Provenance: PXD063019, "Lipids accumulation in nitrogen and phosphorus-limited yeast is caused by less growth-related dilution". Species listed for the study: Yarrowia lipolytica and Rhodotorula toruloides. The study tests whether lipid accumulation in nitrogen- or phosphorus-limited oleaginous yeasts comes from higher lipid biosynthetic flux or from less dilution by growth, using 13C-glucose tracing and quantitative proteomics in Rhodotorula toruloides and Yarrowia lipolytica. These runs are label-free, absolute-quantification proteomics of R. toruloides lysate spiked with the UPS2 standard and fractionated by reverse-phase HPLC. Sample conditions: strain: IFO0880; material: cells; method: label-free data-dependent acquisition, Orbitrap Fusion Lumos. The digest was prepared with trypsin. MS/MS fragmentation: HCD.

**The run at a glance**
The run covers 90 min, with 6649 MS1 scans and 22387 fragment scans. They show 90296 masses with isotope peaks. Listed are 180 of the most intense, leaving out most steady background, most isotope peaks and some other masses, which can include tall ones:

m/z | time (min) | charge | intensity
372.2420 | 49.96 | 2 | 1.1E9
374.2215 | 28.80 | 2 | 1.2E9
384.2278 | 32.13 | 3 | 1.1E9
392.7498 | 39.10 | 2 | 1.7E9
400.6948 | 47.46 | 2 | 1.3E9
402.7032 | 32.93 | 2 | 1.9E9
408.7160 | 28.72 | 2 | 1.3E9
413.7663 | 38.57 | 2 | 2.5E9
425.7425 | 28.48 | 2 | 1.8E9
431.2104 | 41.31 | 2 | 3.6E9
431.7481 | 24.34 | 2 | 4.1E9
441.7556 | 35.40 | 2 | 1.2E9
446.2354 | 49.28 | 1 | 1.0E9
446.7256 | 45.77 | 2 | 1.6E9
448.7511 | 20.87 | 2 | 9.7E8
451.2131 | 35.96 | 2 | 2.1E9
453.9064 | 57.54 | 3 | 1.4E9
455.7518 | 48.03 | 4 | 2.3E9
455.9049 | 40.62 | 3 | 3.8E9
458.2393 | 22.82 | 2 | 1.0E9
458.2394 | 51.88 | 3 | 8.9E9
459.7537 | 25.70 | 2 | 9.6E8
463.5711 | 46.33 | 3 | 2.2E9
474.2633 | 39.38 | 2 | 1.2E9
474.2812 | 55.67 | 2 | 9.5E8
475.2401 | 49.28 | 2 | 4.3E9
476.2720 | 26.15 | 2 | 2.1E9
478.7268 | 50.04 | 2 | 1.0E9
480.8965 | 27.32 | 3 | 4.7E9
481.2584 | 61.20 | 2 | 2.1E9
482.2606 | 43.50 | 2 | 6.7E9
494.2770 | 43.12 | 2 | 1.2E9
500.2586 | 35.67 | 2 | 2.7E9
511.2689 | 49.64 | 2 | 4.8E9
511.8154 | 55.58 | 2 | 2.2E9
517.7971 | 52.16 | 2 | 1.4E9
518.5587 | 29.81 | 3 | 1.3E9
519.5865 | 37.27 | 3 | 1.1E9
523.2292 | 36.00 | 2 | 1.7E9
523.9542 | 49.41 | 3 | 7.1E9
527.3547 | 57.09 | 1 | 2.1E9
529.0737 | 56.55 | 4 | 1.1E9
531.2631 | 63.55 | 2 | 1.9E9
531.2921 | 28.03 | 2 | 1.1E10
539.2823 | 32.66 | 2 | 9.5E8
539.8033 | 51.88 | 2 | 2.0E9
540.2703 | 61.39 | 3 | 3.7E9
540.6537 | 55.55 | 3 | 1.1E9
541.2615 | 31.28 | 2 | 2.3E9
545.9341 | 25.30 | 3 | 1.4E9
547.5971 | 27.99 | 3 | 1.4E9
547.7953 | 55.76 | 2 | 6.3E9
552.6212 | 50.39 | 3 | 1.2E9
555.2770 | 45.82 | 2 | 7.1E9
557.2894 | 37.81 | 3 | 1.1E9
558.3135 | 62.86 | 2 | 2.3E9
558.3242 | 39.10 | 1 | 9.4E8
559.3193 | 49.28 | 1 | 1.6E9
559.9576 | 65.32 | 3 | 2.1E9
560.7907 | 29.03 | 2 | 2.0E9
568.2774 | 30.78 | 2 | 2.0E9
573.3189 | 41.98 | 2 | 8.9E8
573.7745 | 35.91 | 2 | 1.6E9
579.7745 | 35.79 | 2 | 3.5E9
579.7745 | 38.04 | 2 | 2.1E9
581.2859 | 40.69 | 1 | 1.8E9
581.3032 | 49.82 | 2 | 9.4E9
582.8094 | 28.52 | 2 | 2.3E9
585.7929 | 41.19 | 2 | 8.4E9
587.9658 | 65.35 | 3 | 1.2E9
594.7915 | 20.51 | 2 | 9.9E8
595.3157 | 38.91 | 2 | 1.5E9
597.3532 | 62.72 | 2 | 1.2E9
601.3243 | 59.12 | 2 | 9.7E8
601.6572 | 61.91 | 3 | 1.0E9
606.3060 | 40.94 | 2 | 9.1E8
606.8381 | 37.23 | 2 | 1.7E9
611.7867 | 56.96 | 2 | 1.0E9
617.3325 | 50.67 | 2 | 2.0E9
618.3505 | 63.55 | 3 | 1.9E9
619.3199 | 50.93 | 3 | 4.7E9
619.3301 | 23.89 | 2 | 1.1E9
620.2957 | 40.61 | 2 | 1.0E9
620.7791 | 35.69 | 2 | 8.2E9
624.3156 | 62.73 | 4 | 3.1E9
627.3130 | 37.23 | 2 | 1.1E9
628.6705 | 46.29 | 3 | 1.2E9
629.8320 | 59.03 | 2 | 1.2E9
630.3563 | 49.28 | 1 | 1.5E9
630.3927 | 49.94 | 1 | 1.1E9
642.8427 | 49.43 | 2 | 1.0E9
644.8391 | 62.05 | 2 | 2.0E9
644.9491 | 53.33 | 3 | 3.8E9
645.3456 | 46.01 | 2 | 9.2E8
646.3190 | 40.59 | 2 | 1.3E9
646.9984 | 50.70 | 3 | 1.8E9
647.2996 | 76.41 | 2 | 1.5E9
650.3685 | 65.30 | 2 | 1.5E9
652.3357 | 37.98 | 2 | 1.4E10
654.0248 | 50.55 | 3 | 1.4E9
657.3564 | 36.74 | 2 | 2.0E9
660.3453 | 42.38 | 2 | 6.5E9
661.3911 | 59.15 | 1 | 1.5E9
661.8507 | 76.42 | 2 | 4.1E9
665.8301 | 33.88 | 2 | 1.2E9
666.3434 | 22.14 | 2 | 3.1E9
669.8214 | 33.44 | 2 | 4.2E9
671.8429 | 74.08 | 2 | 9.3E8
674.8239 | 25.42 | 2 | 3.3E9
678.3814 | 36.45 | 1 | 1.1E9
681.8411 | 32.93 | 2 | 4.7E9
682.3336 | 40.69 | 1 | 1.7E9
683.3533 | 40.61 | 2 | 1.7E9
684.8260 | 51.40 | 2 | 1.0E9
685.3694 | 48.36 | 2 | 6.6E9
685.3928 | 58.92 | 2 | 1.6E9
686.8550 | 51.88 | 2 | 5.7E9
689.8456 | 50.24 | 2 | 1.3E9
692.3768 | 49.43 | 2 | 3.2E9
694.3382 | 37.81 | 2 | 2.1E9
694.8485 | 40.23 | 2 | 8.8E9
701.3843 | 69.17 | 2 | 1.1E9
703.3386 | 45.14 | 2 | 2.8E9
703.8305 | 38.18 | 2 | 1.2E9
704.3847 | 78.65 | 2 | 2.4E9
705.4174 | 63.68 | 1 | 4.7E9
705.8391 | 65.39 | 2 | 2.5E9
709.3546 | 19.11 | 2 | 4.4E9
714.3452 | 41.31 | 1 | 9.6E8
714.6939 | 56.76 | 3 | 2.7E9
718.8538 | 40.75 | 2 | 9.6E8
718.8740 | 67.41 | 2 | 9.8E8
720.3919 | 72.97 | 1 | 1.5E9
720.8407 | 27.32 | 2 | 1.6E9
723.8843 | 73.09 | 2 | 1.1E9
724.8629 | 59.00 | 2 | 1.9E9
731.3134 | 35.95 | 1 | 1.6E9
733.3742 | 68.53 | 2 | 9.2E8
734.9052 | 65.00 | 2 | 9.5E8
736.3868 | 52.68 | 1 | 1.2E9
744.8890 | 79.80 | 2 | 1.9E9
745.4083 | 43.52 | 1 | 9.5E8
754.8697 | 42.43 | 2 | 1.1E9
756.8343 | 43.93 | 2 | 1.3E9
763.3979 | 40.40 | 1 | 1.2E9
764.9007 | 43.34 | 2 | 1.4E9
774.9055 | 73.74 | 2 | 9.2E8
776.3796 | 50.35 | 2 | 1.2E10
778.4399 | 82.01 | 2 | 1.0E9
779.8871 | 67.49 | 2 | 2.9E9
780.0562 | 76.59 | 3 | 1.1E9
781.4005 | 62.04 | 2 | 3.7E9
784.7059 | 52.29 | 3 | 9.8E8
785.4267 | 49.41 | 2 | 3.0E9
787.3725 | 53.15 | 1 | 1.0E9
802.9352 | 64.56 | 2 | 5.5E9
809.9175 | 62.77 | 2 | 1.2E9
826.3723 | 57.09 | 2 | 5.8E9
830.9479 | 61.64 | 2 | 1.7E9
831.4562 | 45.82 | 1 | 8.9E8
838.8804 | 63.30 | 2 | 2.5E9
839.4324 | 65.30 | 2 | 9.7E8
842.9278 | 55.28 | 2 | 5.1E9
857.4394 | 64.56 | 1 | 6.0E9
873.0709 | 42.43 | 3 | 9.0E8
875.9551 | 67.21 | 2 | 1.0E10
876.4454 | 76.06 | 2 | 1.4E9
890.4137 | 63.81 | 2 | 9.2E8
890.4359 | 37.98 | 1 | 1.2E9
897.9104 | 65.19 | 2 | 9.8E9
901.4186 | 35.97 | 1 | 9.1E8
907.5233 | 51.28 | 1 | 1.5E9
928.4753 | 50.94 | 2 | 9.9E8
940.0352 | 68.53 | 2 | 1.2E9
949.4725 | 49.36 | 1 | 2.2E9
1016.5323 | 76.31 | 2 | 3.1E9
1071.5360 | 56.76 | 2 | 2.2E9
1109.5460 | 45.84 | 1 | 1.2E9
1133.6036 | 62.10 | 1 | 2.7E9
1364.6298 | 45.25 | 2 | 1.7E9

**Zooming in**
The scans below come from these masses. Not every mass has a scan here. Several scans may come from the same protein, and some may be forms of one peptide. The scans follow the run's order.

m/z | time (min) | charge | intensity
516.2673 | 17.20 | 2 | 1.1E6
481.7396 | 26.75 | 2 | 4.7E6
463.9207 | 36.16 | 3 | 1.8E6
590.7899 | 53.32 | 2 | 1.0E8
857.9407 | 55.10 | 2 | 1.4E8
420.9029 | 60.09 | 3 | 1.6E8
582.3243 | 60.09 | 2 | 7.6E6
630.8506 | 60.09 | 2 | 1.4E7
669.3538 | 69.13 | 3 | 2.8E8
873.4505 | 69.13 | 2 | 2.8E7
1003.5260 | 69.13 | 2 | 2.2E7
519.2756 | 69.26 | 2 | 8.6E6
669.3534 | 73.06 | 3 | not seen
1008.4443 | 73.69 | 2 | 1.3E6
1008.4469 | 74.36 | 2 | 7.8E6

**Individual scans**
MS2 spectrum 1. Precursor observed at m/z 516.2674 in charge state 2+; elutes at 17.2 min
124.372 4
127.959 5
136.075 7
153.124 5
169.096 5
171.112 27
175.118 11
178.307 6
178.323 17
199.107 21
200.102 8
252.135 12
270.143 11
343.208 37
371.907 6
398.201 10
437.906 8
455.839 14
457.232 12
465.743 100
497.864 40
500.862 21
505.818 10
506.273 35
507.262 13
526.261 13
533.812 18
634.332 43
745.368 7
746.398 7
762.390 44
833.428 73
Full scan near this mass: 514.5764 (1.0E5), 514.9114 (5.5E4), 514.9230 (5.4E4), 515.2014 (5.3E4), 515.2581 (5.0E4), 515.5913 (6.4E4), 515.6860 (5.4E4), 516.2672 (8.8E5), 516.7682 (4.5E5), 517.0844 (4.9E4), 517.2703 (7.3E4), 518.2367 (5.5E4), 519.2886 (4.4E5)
Peptide: TPAQQYPAR
P(correct): 99%
Ion assignments: 465.743 -> y8²⁺, 833.428 -> y7, 762.390 -> y6, 634.332 -> y5, 343.208 -> y3, 506.273 -> y4, 171.112 -> a2, 199.107 -> b2, 526.261 -> b5, 507.262 -> precursor-H2O²⁺, 457.232 -> y8-NH3²⁺, 252.135 -> b3-H2O, 270.143 -> b3, 175.118 -> y1, 398.201 -> b4, 200.102 -> internal AQ, 745.368 -> y6-NH3, 136.075 -> immonium Y, 169.096 -> internal PA

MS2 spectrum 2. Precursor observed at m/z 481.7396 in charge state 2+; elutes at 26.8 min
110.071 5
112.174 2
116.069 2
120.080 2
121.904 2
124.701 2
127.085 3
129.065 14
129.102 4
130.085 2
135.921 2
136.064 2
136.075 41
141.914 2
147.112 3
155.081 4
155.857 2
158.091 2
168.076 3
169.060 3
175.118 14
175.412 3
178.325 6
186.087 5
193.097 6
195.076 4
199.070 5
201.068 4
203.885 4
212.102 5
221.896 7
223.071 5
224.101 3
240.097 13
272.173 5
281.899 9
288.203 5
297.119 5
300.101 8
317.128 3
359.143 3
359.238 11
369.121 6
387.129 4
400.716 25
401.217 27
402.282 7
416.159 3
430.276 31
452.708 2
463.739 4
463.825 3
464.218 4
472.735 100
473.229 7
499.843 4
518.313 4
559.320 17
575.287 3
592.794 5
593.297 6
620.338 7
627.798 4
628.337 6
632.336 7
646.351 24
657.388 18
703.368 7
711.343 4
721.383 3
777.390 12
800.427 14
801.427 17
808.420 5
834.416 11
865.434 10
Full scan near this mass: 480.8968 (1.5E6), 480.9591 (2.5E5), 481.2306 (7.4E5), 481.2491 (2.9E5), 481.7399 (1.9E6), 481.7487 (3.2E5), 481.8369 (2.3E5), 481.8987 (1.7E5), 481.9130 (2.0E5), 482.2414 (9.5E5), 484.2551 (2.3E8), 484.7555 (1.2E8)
Peptide: QGMSEAAIR
P(correct): 99%
Ion assignments: 472.735 -> precursor-H2O²⁺, 430.276 -> y4, 646.351 -> y6, 559.320 -> y5, 175.118 -> y1, 777.390 -> y7, 359.238 -> y3, 834.416 -> y8, 300.101 -> b3-NH3, 473.229 -> precursor-NH3²⁺, 628.337 -> y6-H2O, 186.087 -> b2, 288.203 -> y2, 387.129 -> b4-NH3, 168.076 -> b2-H2O, 317.128 -> b3, 169.060 -> b2-NH3, 158.091 -> a2
Another precursor seems to contribute: EQGYYPADDVRK/3 at m/z 480.90, with 147.112 -> y1, 402.282 -> y3, 632.336 -> y5, 703.368 -> y6, 800.427 -> y7

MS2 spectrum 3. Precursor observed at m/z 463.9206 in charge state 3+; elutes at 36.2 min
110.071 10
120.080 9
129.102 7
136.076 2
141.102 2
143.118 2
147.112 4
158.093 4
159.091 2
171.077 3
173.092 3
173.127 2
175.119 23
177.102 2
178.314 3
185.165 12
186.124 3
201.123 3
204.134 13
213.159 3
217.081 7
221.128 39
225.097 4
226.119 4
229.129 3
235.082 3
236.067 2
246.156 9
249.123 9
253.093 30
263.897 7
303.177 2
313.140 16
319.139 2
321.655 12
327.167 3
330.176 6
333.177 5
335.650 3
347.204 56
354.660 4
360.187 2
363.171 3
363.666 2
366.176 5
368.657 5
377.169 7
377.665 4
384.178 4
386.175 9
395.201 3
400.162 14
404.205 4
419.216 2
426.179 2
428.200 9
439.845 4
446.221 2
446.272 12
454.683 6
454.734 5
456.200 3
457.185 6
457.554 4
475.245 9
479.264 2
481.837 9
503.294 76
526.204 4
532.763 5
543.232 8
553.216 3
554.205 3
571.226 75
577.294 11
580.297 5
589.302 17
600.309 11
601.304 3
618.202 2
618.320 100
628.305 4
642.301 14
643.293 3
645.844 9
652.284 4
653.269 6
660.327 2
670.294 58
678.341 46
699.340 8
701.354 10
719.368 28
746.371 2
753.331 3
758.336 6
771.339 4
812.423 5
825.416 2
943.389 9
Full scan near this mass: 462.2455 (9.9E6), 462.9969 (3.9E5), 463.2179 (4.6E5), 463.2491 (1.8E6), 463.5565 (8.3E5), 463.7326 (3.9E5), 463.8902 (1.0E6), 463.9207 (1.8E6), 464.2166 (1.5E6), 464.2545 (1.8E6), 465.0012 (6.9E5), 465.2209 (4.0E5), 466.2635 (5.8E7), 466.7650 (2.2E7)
Peptide: VILDHLASAHADK
P(correct): 90%
Ion assignments: 589.302 -> y11²⁺, 185.165 -> a2, 110.071 -> immonium H, 645.844 -> y12²⁺, 475.245 -> y9²⁺, 699.340 -> y7, 129.102 -> y1-H2O, 812.423 -> y8, 532.763 -> y10²⁺, 333.177 -> y3, 580.297 -> y11-H2O²⁺, 147.112 -> y1, 628.305 -> y6, 213.159 -> b2

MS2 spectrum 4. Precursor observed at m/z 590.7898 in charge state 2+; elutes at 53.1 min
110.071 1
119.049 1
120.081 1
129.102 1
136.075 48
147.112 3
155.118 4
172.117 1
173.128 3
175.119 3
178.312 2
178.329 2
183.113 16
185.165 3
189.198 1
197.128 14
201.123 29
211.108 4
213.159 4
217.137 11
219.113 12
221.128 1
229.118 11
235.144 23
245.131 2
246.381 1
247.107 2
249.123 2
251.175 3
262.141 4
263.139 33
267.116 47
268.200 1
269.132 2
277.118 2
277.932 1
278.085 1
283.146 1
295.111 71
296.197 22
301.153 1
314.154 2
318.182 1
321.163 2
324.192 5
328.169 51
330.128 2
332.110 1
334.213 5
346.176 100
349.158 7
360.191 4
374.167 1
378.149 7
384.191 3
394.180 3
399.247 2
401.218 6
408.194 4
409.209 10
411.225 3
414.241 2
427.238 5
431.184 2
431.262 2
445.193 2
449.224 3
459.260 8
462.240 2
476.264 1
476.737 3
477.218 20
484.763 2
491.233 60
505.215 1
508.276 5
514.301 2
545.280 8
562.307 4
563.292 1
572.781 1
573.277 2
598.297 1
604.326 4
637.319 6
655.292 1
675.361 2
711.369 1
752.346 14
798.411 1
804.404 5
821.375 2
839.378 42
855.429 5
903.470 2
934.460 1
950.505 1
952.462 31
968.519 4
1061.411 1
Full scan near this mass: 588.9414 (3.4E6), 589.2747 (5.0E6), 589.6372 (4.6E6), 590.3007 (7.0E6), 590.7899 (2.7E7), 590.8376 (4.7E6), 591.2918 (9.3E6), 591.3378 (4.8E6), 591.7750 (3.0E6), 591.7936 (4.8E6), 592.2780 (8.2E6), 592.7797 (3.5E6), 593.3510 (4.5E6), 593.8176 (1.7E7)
Peptide: EVLSDEVFDK
P(correct): 99%
Ion assignments: 839.378 -> y7, 952.462 -> y8, 201.123 -> a2, 752.346 -> y6, 229.118 -> b2, 409.209 -> y3, 637.319 -> y5, 324.192 -> b3-H2O, 508.276 -> y4, 262.141 -> y2, 211.108 -> b2-H2O, 411.225 -> b4-H2O, 476.737 -> y8²⁺, 147.112 -> y1, 821.375 -> y7-H2O, 445.193 -> internal LSDE, 934.460 -> y8-H2O, 120.081 -> immonium F, 332.110 -> internal SDE, 655.292 -> b6-H2O, 129.102 -> y1-H2O

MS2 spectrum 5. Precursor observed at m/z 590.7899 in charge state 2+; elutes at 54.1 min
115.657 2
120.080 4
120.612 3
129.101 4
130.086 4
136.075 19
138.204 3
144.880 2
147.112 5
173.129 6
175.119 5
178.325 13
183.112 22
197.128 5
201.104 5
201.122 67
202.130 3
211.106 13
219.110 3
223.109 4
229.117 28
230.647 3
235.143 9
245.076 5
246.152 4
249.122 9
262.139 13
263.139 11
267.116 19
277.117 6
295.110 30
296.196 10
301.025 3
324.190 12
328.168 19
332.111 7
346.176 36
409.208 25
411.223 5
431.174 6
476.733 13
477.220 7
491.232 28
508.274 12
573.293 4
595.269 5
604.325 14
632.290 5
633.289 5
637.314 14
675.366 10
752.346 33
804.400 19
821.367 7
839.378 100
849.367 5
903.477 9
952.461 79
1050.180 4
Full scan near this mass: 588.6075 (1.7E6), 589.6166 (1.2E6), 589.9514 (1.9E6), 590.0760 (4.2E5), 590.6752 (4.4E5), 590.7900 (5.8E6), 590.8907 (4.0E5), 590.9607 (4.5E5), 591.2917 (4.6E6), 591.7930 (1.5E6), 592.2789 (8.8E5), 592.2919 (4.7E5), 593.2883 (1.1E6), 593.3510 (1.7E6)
The same precursor as scan 4. The peaks in common include that scan's y2, y3, y4, y5, y6, y7, y8 and y8²⁺.
Peptide: EVLSDEVFDK
P(correct): 99%
Ion assignments: 839.378 -> y7, 952.461 -> y8, 201.122 -> a2, 752.346 -> y6, 229.117 -> b2, 409.208 -> y3, 637.314 -> y5, 262.139 -> y2, 211.106 -> b2-H2O, 476.733 -> y8²⁺, 508.274 -> y4, 324.190 -> b3-H2O, 332.111 -> internal SDE, 821.367 -> y7-H2O, 431.174 -> internal SDEV, 147.112 -> y1, 411.223 -> b4-H2O, 245.076 -> internal DE, 120.080 -> immonium F, 129.101 -> y1-H2O, 130.086 -> y1-NH3

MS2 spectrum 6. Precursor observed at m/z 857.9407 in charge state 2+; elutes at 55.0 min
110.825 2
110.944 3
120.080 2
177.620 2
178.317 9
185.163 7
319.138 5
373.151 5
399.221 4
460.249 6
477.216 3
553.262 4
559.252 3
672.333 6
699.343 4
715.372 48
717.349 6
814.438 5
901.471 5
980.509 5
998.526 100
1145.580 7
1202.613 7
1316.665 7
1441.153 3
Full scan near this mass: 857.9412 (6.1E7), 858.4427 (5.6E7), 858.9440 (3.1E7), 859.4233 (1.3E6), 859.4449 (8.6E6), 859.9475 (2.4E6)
Peptide: LVGENGFPSVPSAGGAGAK
P(correct): 90%
Ion assignments: 998.526 -> y12, 715.372 -> y9, 1316.665 -> y15, 1145.580 -> y13, 185.163 -> a2, 1202.613 -> y14, 460.249 -> y6, 717.349 -> b7, 814.438 -> y10, 319.138 -> internal NGF, 901.471 -> y11, 980.509 -> y12-H2O, 553.262 -> b6-NH3, 699.343 -> b7-H2O, 399.221 -> b4, 120.080 -> immonium F

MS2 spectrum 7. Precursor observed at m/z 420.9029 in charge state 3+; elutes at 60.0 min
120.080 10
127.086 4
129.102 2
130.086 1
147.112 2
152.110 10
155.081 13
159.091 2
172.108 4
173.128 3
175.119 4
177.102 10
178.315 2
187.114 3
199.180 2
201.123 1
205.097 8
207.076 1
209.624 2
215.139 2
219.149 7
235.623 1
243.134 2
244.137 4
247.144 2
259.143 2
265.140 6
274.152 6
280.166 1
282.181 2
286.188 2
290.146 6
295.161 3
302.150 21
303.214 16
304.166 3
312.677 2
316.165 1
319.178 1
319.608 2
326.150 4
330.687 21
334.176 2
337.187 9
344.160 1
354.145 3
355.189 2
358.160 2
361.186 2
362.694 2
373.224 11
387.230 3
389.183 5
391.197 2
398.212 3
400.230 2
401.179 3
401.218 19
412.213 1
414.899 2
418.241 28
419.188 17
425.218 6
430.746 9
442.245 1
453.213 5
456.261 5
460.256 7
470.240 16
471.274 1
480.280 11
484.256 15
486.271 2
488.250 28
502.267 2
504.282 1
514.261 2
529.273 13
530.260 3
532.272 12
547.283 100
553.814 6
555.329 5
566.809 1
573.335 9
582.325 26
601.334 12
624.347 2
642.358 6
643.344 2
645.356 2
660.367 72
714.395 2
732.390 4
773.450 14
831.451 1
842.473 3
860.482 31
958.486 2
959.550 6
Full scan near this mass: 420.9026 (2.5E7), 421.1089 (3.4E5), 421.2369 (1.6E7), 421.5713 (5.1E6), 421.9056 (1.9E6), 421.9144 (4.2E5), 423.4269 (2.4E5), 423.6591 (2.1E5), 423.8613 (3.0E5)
Peptide: PGFVSLLEDRK
P(correct): 99%
Ion assignments: 547.283 -> y4, 660.367 -> y5, 860.482 -> y7, 488.250 -> b5, 418.241 -> y3, 582.325 -> y10²⁺, 302.150 -> b3, 330.687 -> y5²⁺, 401.218 -> b4, 303.214 -> y2, 470.240 -> b5-H2O, 773.450 -> y6, 529.273 -> y4-H2O, 155.081 -> b2, 601.334 -> b6, 373.224 -> a4, 480.280 -> y8²⁺, 120.080 -> immonium F, 177.102 -> internal GF-CO, 152.110 -> y2²⁺, 573.335 -> a6, 430.746 -> y7²⁺, 205.097 -> internal GF, 460.256 -> a5, 219.149 -> internal FV-CO, 959.550 -> y8, 274.152 -> a3, 265.140 -> y4-H2O²⁺, 553.814 -> y9²⁺, 642.358 -> y5-H2O, 127.086 -> a2, 304.166 -> internal GFV, 387.230 -> y6²⁺, 401.179 -> internal EDR, 530.260 -> y4-NH3, 842.473 -> y7-H2O, 173.128 -> internal SL-CO, 215.139 -> internal LE-CO, 391.197 -> internal GFVS, 209.624 -> y3²⁺, 414.899 -> precursor-H2O³⁺, 643.344 -> y5-NH3, 514.261 -> internal LEDR, 243.134 -> internal LE, 147.112 -> y1, 247.144 -> internal FV, 334.176 -> internal FVS, 286.188 -> y2-NH3, 958.486 -> b9, 400.230 -> y3-H2O, 358.160 -> internal LED, 129.102 -> y1-H2O, 316.165 -> internal FVS-H2O, 201.123 -> internal SL, 130.086 -> y1-NH3, 471.274 -> y8-H2O²⁺

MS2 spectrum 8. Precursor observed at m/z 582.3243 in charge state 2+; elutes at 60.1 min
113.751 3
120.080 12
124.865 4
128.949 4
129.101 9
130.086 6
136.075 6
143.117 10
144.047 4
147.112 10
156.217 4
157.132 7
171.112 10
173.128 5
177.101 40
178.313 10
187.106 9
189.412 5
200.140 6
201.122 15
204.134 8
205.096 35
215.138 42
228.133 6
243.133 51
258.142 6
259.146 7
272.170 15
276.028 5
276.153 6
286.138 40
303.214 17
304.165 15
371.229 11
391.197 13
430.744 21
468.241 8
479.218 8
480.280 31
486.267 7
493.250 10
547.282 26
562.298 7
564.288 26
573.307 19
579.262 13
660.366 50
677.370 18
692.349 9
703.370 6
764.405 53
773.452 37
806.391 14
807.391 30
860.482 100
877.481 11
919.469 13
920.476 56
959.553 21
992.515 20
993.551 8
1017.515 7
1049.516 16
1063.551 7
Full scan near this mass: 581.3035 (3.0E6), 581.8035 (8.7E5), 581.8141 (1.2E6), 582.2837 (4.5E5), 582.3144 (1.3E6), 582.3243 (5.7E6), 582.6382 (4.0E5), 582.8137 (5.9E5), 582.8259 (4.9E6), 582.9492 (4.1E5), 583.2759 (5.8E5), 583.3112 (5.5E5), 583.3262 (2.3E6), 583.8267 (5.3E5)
Against scan 7, this peptide measures about 97.05 Da lighter. The two peak together, so the shorter may have broken off the longer in the ion source. Recurring here: scan 7's y2, y4, y5, y6, y7, y7²⁺, y8 and y8²⁺. Moved by the same mass: scan 7's b3 to 205.096 (b2 here), b4 to 304.165 (b3 here), b5 to 391.197 (b4 here).
Peptide: GFVSLLEDRK
P(correct): 99%
Ion assignments: 860.482 -> y7, 660.366 -> y5, 177.101 -> a2, 773.452 -> y6, 205.096 -> b2, 480.280 -> y8²⁺, 547.282 -> y4, 430.744 -> y7²⁺, 959.553 -> y8, 303.214 -> y2, 304.165 -> b3, 391.197 -> b4, 120.080 -> immonium F, 147.112 -> y1, 129.101 -> y1-H2O, 486.267 -> b5-H2O, 130.086 -> y1-NH3

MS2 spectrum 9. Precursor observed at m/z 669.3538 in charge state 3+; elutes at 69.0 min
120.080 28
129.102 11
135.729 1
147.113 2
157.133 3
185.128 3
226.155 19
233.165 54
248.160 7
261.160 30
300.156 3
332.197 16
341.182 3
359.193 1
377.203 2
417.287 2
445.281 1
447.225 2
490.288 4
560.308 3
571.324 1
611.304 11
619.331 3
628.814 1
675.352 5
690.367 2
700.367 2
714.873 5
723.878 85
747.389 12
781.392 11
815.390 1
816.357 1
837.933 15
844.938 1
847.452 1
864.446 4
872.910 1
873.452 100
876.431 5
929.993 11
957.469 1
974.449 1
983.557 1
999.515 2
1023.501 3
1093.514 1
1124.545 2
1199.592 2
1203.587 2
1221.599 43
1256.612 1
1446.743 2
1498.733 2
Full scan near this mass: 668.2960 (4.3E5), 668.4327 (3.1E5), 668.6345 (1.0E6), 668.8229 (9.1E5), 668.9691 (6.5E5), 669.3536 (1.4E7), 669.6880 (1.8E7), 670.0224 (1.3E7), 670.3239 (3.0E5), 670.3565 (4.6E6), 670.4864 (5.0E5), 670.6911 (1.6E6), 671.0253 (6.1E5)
Peptide: FLALDPKPTFEGAELETK
P(correct): 99%
Ion assignments: 873.452 -> y16²⁺, 723.878 -> y13²⁺, 233.165 -> a2, 1221.599 -> y11, 261.160 -> b2, 120.080 -> immonium F, 226.155 -> internal PK, 332.197 -> b3, 837.933 -> y15²⁺, 747.389 -> y7, 781.392 -> y14²⁺, 611.304 -> y11²⁺, 929.993 -> y17²⁺, 129.102 -> y1-H2O, 248.160 -> y2, 876.431 -> y8, 675.352 -> y12²⁺, 714.873 -> y13-H2O²⁺, 864.446 -> y16-H2O²⁺, 490.288 -> y4, 560.308 -> b5, 1023.501 -> y9, 341.182 -> internal DPK, 300.156 -> internal ALD, 157.133 -> internal LA-CO, 619.331 -> y5, 185.128 -> internal LA, 1203.587 -> y11-H2O, 1124.545 -> y10, 700.367 -> internal PKPTFE, 1446.743 -> y13, 417.287 -> a4, 690.367 -> y6, 377.203 -> y3, 147.113 -> y1, 445.281 -> b4, 359.193 -> y3-H2O, 571.324 -> internal PKPTF, 983.557 -> b9

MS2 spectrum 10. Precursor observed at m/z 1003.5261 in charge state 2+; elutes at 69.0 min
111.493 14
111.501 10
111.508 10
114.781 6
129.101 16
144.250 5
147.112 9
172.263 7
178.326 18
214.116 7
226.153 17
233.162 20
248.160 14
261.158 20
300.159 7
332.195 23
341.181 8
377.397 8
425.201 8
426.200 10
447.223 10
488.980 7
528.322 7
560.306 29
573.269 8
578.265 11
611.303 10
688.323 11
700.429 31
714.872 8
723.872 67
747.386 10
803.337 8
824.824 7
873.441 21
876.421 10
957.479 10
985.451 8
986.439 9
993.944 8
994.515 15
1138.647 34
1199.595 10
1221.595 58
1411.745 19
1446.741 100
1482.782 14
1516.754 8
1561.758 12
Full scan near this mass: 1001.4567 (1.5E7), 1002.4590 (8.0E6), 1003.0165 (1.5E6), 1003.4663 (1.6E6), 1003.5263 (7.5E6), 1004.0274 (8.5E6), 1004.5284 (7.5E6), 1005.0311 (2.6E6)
Same neutral mass as scan 9, in a different charge state and at about the same time. The peaks in common include that scan's y2, y7, y8, y11, y11²⁺, y13, y13²⁺ and y16²⁺.
Peptide: FLALDPKPTFEGAELETK
P(correct): 99%
Ion assignments: 1446.741 -> y13, 723.872 -> y13²⁺, 1221.595 -> y11, 560.306 -> b5, 332.195 -> b3, 873.441 -> y16²⁺, 261.158 -> b2, 233.162 -> a2, 226.153 -> internal PK, 129.101 -> y1-H2O, 994.515 -> precursor-H2O²⁺, 248.160 -> y2, 1561.758 -> y14, 747.386 -> y7, 876.421 -> y8, 611.303 -> y11²⁺, 147.112 -> y1, 1516.754 -> b14, 341.181 -> internal DPK, 714.872 -> y13-H2O²⁺

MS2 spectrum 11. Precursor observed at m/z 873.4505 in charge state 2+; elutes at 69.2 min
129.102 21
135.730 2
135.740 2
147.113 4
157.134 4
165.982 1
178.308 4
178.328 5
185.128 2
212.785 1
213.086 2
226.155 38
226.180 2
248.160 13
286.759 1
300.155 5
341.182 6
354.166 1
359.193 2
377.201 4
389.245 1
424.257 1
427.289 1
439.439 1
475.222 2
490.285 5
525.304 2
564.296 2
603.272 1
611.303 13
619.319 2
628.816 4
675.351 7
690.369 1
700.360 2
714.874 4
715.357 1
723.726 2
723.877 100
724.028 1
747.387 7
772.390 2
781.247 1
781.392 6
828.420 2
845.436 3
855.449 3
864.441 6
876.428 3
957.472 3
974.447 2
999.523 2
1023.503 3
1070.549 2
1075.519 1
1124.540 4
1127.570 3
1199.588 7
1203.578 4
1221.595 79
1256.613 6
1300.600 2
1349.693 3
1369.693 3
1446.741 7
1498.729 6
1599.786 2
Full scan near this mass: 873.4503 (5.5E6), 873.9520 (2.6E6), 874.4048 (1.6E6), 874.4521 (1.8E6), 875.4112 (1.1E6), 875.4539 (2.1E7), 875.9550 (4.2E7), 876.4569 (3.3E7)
Compared with scan 10, this peptide measures about 260.15 Da lighter. The two peak together, so the shorter may have broken off the longer in the ion source. Shared peaks include that scan's y1, y2, y7, y8, y11, y11²⁺, y13 and y13²⁺. Moved by the same mass: that scan's b5 to 300.155 (b3 here), b14 to 1256.613 (b12 here).
Peptide: ALDPKPTFEGAELETK
P(correct): 99%
Ion assignments: 723.877 -> y13²⁺, 1221.595 -> y11, 226.155 -> internal PK, 129.102 -> y1-H2O, 248.160 -> y2, 611.303 -> y11²⁺, 675.351 -> y12²⁺, 1446.741 -> y13, 747.387 -> y7, 781.392 -> y14²⁺, 1256.613 -> b12, 341.182 -> internal DPK, 864.441 -> precursor-H2O²⁺, 1498.729 -> b14, 490.285 -> y4, 300.155 -> b3, 157.134 -> a2, 147.113 -> y1, 1124.540 -> y10, 1203.578 -> y11-H2O, 377.201 -> y3, 714.874 -> y13-H2O²⁺, 628.816 -> b12²⁺, 876.428 -> y8, 1023.503 -> y9, 1369.693 -> b13, 1349.693 -> y12, 1127.570 -> b11, 525.304 -> b5, 185.128 -> b2, 1599.786 -> b15, 999.523 -> b9, 359.193 -> y3-H2O, 619.319 -> y5, 213.086 -> internal DP, 772.390 -> y14-H2O²⁺, 564.296 -> b11²⁺, 475.222 -> internal PTFE, 690.369 -> y6, 715.357 -> y13-NH3²⁺, 424.257 -> internal PKPT, 603.272 -> internal PTFEGA

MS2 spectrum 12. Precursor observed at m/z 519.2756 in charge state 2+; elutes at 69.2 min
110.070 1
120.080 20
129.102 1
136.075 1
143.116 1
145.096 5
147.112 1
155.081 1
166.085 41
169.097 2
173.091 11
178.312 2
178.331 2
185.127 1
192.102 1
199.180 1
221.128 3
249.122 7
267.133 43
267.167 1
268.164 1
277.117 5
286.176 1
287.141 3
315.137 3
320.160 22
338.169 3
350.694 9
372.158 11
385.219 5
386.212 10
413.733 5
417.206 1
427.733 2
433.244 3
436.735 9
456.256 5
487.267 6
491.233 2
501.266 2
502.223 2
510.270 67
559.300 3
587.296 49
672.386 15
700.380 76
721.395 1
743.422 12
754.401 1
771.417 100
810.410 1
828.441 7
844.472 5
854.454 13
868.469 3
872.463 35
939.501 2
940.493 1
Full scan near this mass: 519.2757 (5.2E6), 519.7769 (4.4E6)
Peptide: RIDAMIATF
P(correct): 99%
Ion assignments: 771.417 -> b7, 700.380 -> b6, 510.270 -> precursor-H2O²⁺, 587.296 -> b5, 267.133 -> y2, 166.085 -> y1, 872.463 -> b8, 320.160 -> y3-H2O, 120.080 -> immonium F, 672.386 -> a6, 854.454 -> b8-H2O, 743.422 -> a7, 173.091 -> internal AT, 386.212 -> b7²⁺, 436.735 -> b8²⁺, 350.694 -> b6²⁺, 249.122 -> y2-H2O, 456.256 -> b4, 145.096 -> internal AT-CO, 385.219 -> b3, 844.472 -> a8, 338.169 -> y3, 433.244 -> y4-H2O, 559.300 -> a5, 427.733 -> b8-H2O²⁺, 185.127 -> internal IA, 268.164 -> internal IAT-H2O, 286.176 -> internal IAT, 155.081 -> internal AT-H2O

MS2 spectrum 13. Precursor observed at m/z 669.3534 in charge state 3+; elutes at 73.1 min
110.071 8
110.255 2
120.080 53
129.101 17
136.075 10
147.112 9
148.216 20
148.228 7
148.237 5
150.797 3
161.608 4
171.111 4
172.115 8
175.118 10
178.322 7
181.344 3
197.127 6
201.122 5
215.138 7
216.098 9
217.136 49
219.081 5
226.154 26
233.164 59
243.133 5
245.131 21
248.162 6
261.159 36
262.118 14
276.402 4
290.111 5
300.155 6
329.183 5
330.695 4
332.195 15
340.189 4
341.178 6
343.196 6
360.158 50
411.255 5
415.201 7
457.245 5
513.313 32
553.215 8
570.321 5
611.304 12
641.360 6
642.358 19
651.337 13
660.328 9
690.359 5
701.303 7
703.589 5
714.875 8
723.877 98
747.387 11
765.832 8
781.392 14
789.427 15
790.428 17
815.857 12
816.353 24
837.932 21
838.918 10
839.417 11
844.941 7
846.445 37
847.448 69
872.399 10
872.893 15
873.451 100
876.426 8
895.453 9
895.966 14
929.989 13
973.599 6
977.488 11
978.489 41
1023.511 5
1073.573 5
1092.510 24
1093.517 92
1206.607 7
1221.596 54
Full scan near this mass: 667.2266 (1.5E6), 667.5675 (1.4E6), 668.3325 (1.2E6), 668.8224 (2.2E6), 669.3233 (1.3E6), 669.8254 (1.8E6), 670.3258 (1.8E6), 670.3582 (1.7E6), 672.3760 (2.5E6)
Same neutral mass as scan 10, in a different charge state, but 4 min later. The peaks in common include that scan's y1, y2, y7, y8, y11, y11²⁺, y13²⁺ and y16²⁺.
Peptide: FLALDPKPTFEGAELETK
P(correct): 99%
Ion assignments: 873.451 -> y16²⁺, 723.877 -> y13²⁺, 233.164 -> a2, 1221.596 -> y11, 120.080 -> immonium F, 261.159 -> b2, 837.932 -> y15²⁺, 129.101 -> y1-H2O, 332.195 -> b3, 781.392 -> y14²⁺, 929.989 -> y17²⁺, 611.304 -> y11²⁺, 747.387 -> y7, 147.112 -> y1, 876.426 -> y8, 714.875 -> y13-H2O²⁺, 248.162 -> y2, 300.155 -> internal ALD, 1023.511 -> y9, 690.359 -> y6

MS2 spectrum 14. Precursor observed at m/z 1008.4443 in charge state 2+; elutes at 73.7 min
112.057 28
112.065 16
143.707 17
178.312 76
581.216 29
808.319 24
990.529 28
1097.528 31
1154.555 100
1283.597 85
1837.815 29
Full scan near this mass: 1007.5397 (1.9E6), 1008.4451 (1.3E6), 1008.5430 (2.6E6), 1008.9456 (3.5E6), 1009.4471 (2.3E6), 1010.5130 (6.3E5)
Peptide: DGSTSGDLEGGENFDFGALK
P(correct): 60%
Ion assignments: 1154.555 -> y11, 1283.597 -> y12, 1097.528 -> y10

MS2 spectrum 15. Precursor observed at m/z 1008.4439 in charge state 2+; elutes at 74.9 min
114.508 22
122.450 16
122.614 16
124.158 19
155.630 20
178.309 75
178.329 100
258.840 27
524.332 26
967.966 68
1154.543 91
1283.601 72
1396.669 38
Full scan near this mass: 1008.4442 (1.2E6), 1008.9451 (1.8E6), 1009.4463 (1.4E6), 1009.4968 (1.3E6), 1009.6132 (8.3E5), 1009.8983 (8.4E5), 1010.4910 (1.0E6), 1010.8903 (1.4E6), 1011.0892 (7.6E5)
Peptide: DGSTSGDLEGGENFDFGALK
P(correct): 60%
Ion assignments: 1154.543 -> y11, 1283.601 -> y12, 1396.669 -> y13

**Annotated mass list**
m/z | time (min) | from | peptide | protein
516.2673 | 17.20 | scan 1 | TPAQQYPAR | BY PROTMAP: gi|472588334|gb|EMS25806.1| lupus La protein [Rhodosporidium toruloides NP11] gi|647396121|emb|CDR38144.1| RHTO0S03e04522g1_1 [Rhodosporidium toruloides] (A0A0K3C894)
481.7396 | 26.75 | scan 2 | QGMSEAAIR | BY PROTMAP: gi|342321538|gb|EGU13471.1| Pirin domain-containing protein [Rhodotorula glutinis ATCC 204091] (A0A0K3CHY7)
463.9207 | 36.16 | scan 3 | VILDHLASAHADK | BY PROTMAP: gi|342321538|gb|EGU13471.1| Pirin domain-containing protein [Rhodotorula glutinis ATCC 204091] (A0A0K3CHY7)
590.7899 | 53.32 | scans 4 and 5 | EVLSDEVFDK | BY PROTMAP: gi|472588334|gb|EMS25806.1| lupus La protein [Rhodosporidium toruloides NP11] gi|647396121|emb|CDR38144.1| RHTO0S03e04522g1_1 [Rhodosporidium toruloides] (A0A0K3C894)
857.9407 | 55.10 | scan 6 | LVGENGFPSVPSAGGAGAK | BY PROTMAP: gi|472588334|gb|EMS25806.1| lupus La protein [Rhodosporidium toruloides NP11] gi|647396121|emb|CDR38144.1| RHTO0S03e04522g1_1 [Rhodosporidium toruloides] (A0A0K3C894)
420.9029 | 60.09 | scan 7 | PGFVSLLEDRK | BY PROTMAP: gi|472588334|gb|EMS25806.1| lupus La protein [Rhodosporidium toruloides NP11] gi|647396121|emb|CDR38144.1| RHTO0S03e04522g1_1 [Rhodosporidium toruloides] (A0A0K3C894)
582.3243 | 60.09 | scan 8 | GFVSLLEDRK | BY PROTMAP: gi|472588334|gb|EMS25806.1| lupus La protein [Rhodosporidium toruloides NP11] gi|647396121|emb|CDR38144.1| RHTO0S03e04522g1_1 [Rhodosporidium toruloides] (A0A0K3C894)
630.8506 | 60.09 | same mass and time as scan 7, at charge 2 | PGFVSLLEDRK | BY PROTMAP: gi|472588334|gb|EMS25806.1| lupus La protein [Rhodosporidium toruloides NP11] gi|647396121|emb|CDR38144.1| RHTO0S03e04522g1_1 [Rhodosporidium toruloides] (A0A0K3C894)
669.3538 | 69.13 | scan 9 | FLALDPKPTFEGAELETK | BY PROTMAP: gi|472588334|gb|EMS25806.1| lupus La protein [Rhodosporidium toruloides NP11] gi|647396121|emb|CDR38144.1| RHTO0S03e04522g1_1 [Rhodosporidium toruloides] (A0A0K3C894)
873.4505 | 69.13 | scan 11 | ALDPKPTFEGAELETK | BY PROTMAP: gi|472588334|gb|EMS25806.1| lupus La protein [Rhodosporidium toruloides NP11] gi|647396121|emb|CDR38144.1| RHTO0S03e04522g1_1 [Rhodosporidium toruloides] (A0A0K3C894)
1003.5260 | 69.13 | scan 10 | FLALDPKPTFEGAELETK | BY PROTMAP: gi|472588334|gb|EMS25806.1| lupus La protein [Rhodosporidium toruloides NP11] gi|647396121|emb|CDR38144.1| RHTO0S03e04522g1_1 [Rhodosporidium toruloides] (A0A0K3C894)
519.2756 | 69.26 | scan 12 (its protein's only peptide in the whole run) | RIDAMIATF | Zn(2)-C6 fungal-type domain-containing protein (A0A2T0AJC4) (rests on one peptide)
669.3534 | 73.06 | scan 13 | FLALDPKPTFEGAELETK | BY PROTMAP: gi|472588334|gb|EMS25806.1| lupus La protein [Rhodosporidium toruloides NP11] gi|647396121|emb|CDR38144.1| RHTO0S03e04522g1_1 [Rhodosporidium toruloides] (A0A0K3C894)
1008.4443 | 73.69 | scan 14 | DGSTSGDLEGGENFDFGALK (uncertain) | BY PROTMAP: gi|472588334|gb|EMS25806.1| lupus La protein [Rhodosporidium toruloides NP11] gi|647396121|emb|CDR38144.1| RHTO0S03e04522g1_1 [Rhodosporidium toruloides] (A0A0K3C894), if the peptide is right
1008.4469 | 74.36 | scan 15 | DGSTSGDLEGGENFDFGALK (uncertain) | BY PROTMAP: gi|472588334|gb|EMS25806.1| lupus La protein [Rhodosporidium toruloides NP11] gi|647396121|emb|CDR38144.1| RHTO0S03e04522g1_1 [Rhodosporidium toruloides] (A0A0K3C894), if the peptide is right

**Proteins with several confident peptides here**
- Scans 1, 4, 5, 6, 7, 8, 9, 10, 11 and 13: 7 peptides of BY PROTMAP: gi|472588334|gb|EMS25806.1| lupus La protein [Rhodosporidium toruloides NP11] gi|647396121|emb|CDR38144.1| RHTO0S03e04522g1_1 [Rhodosporidium toruloides] (FGENESH: predicted gene_1.683, A0A0K3C894). These scans cover residues 232-249, 294-312, 408-418, 465-473 and 480-489 of its 565 residues. Scans 14 and 15 may belong here too.
- Scans 2 and 3: 2 peptides of BY PROTMAP: gi|342321538|gb|EGU13471.1| Pirin domain-containing protein [Rhodotorula glutinis ATCC 204091] (FGENESH: predicted gene_8.289, A0A0K3CHY7). These scans cover residues 1090-1098 and 1113-1125 of its 1845 residues.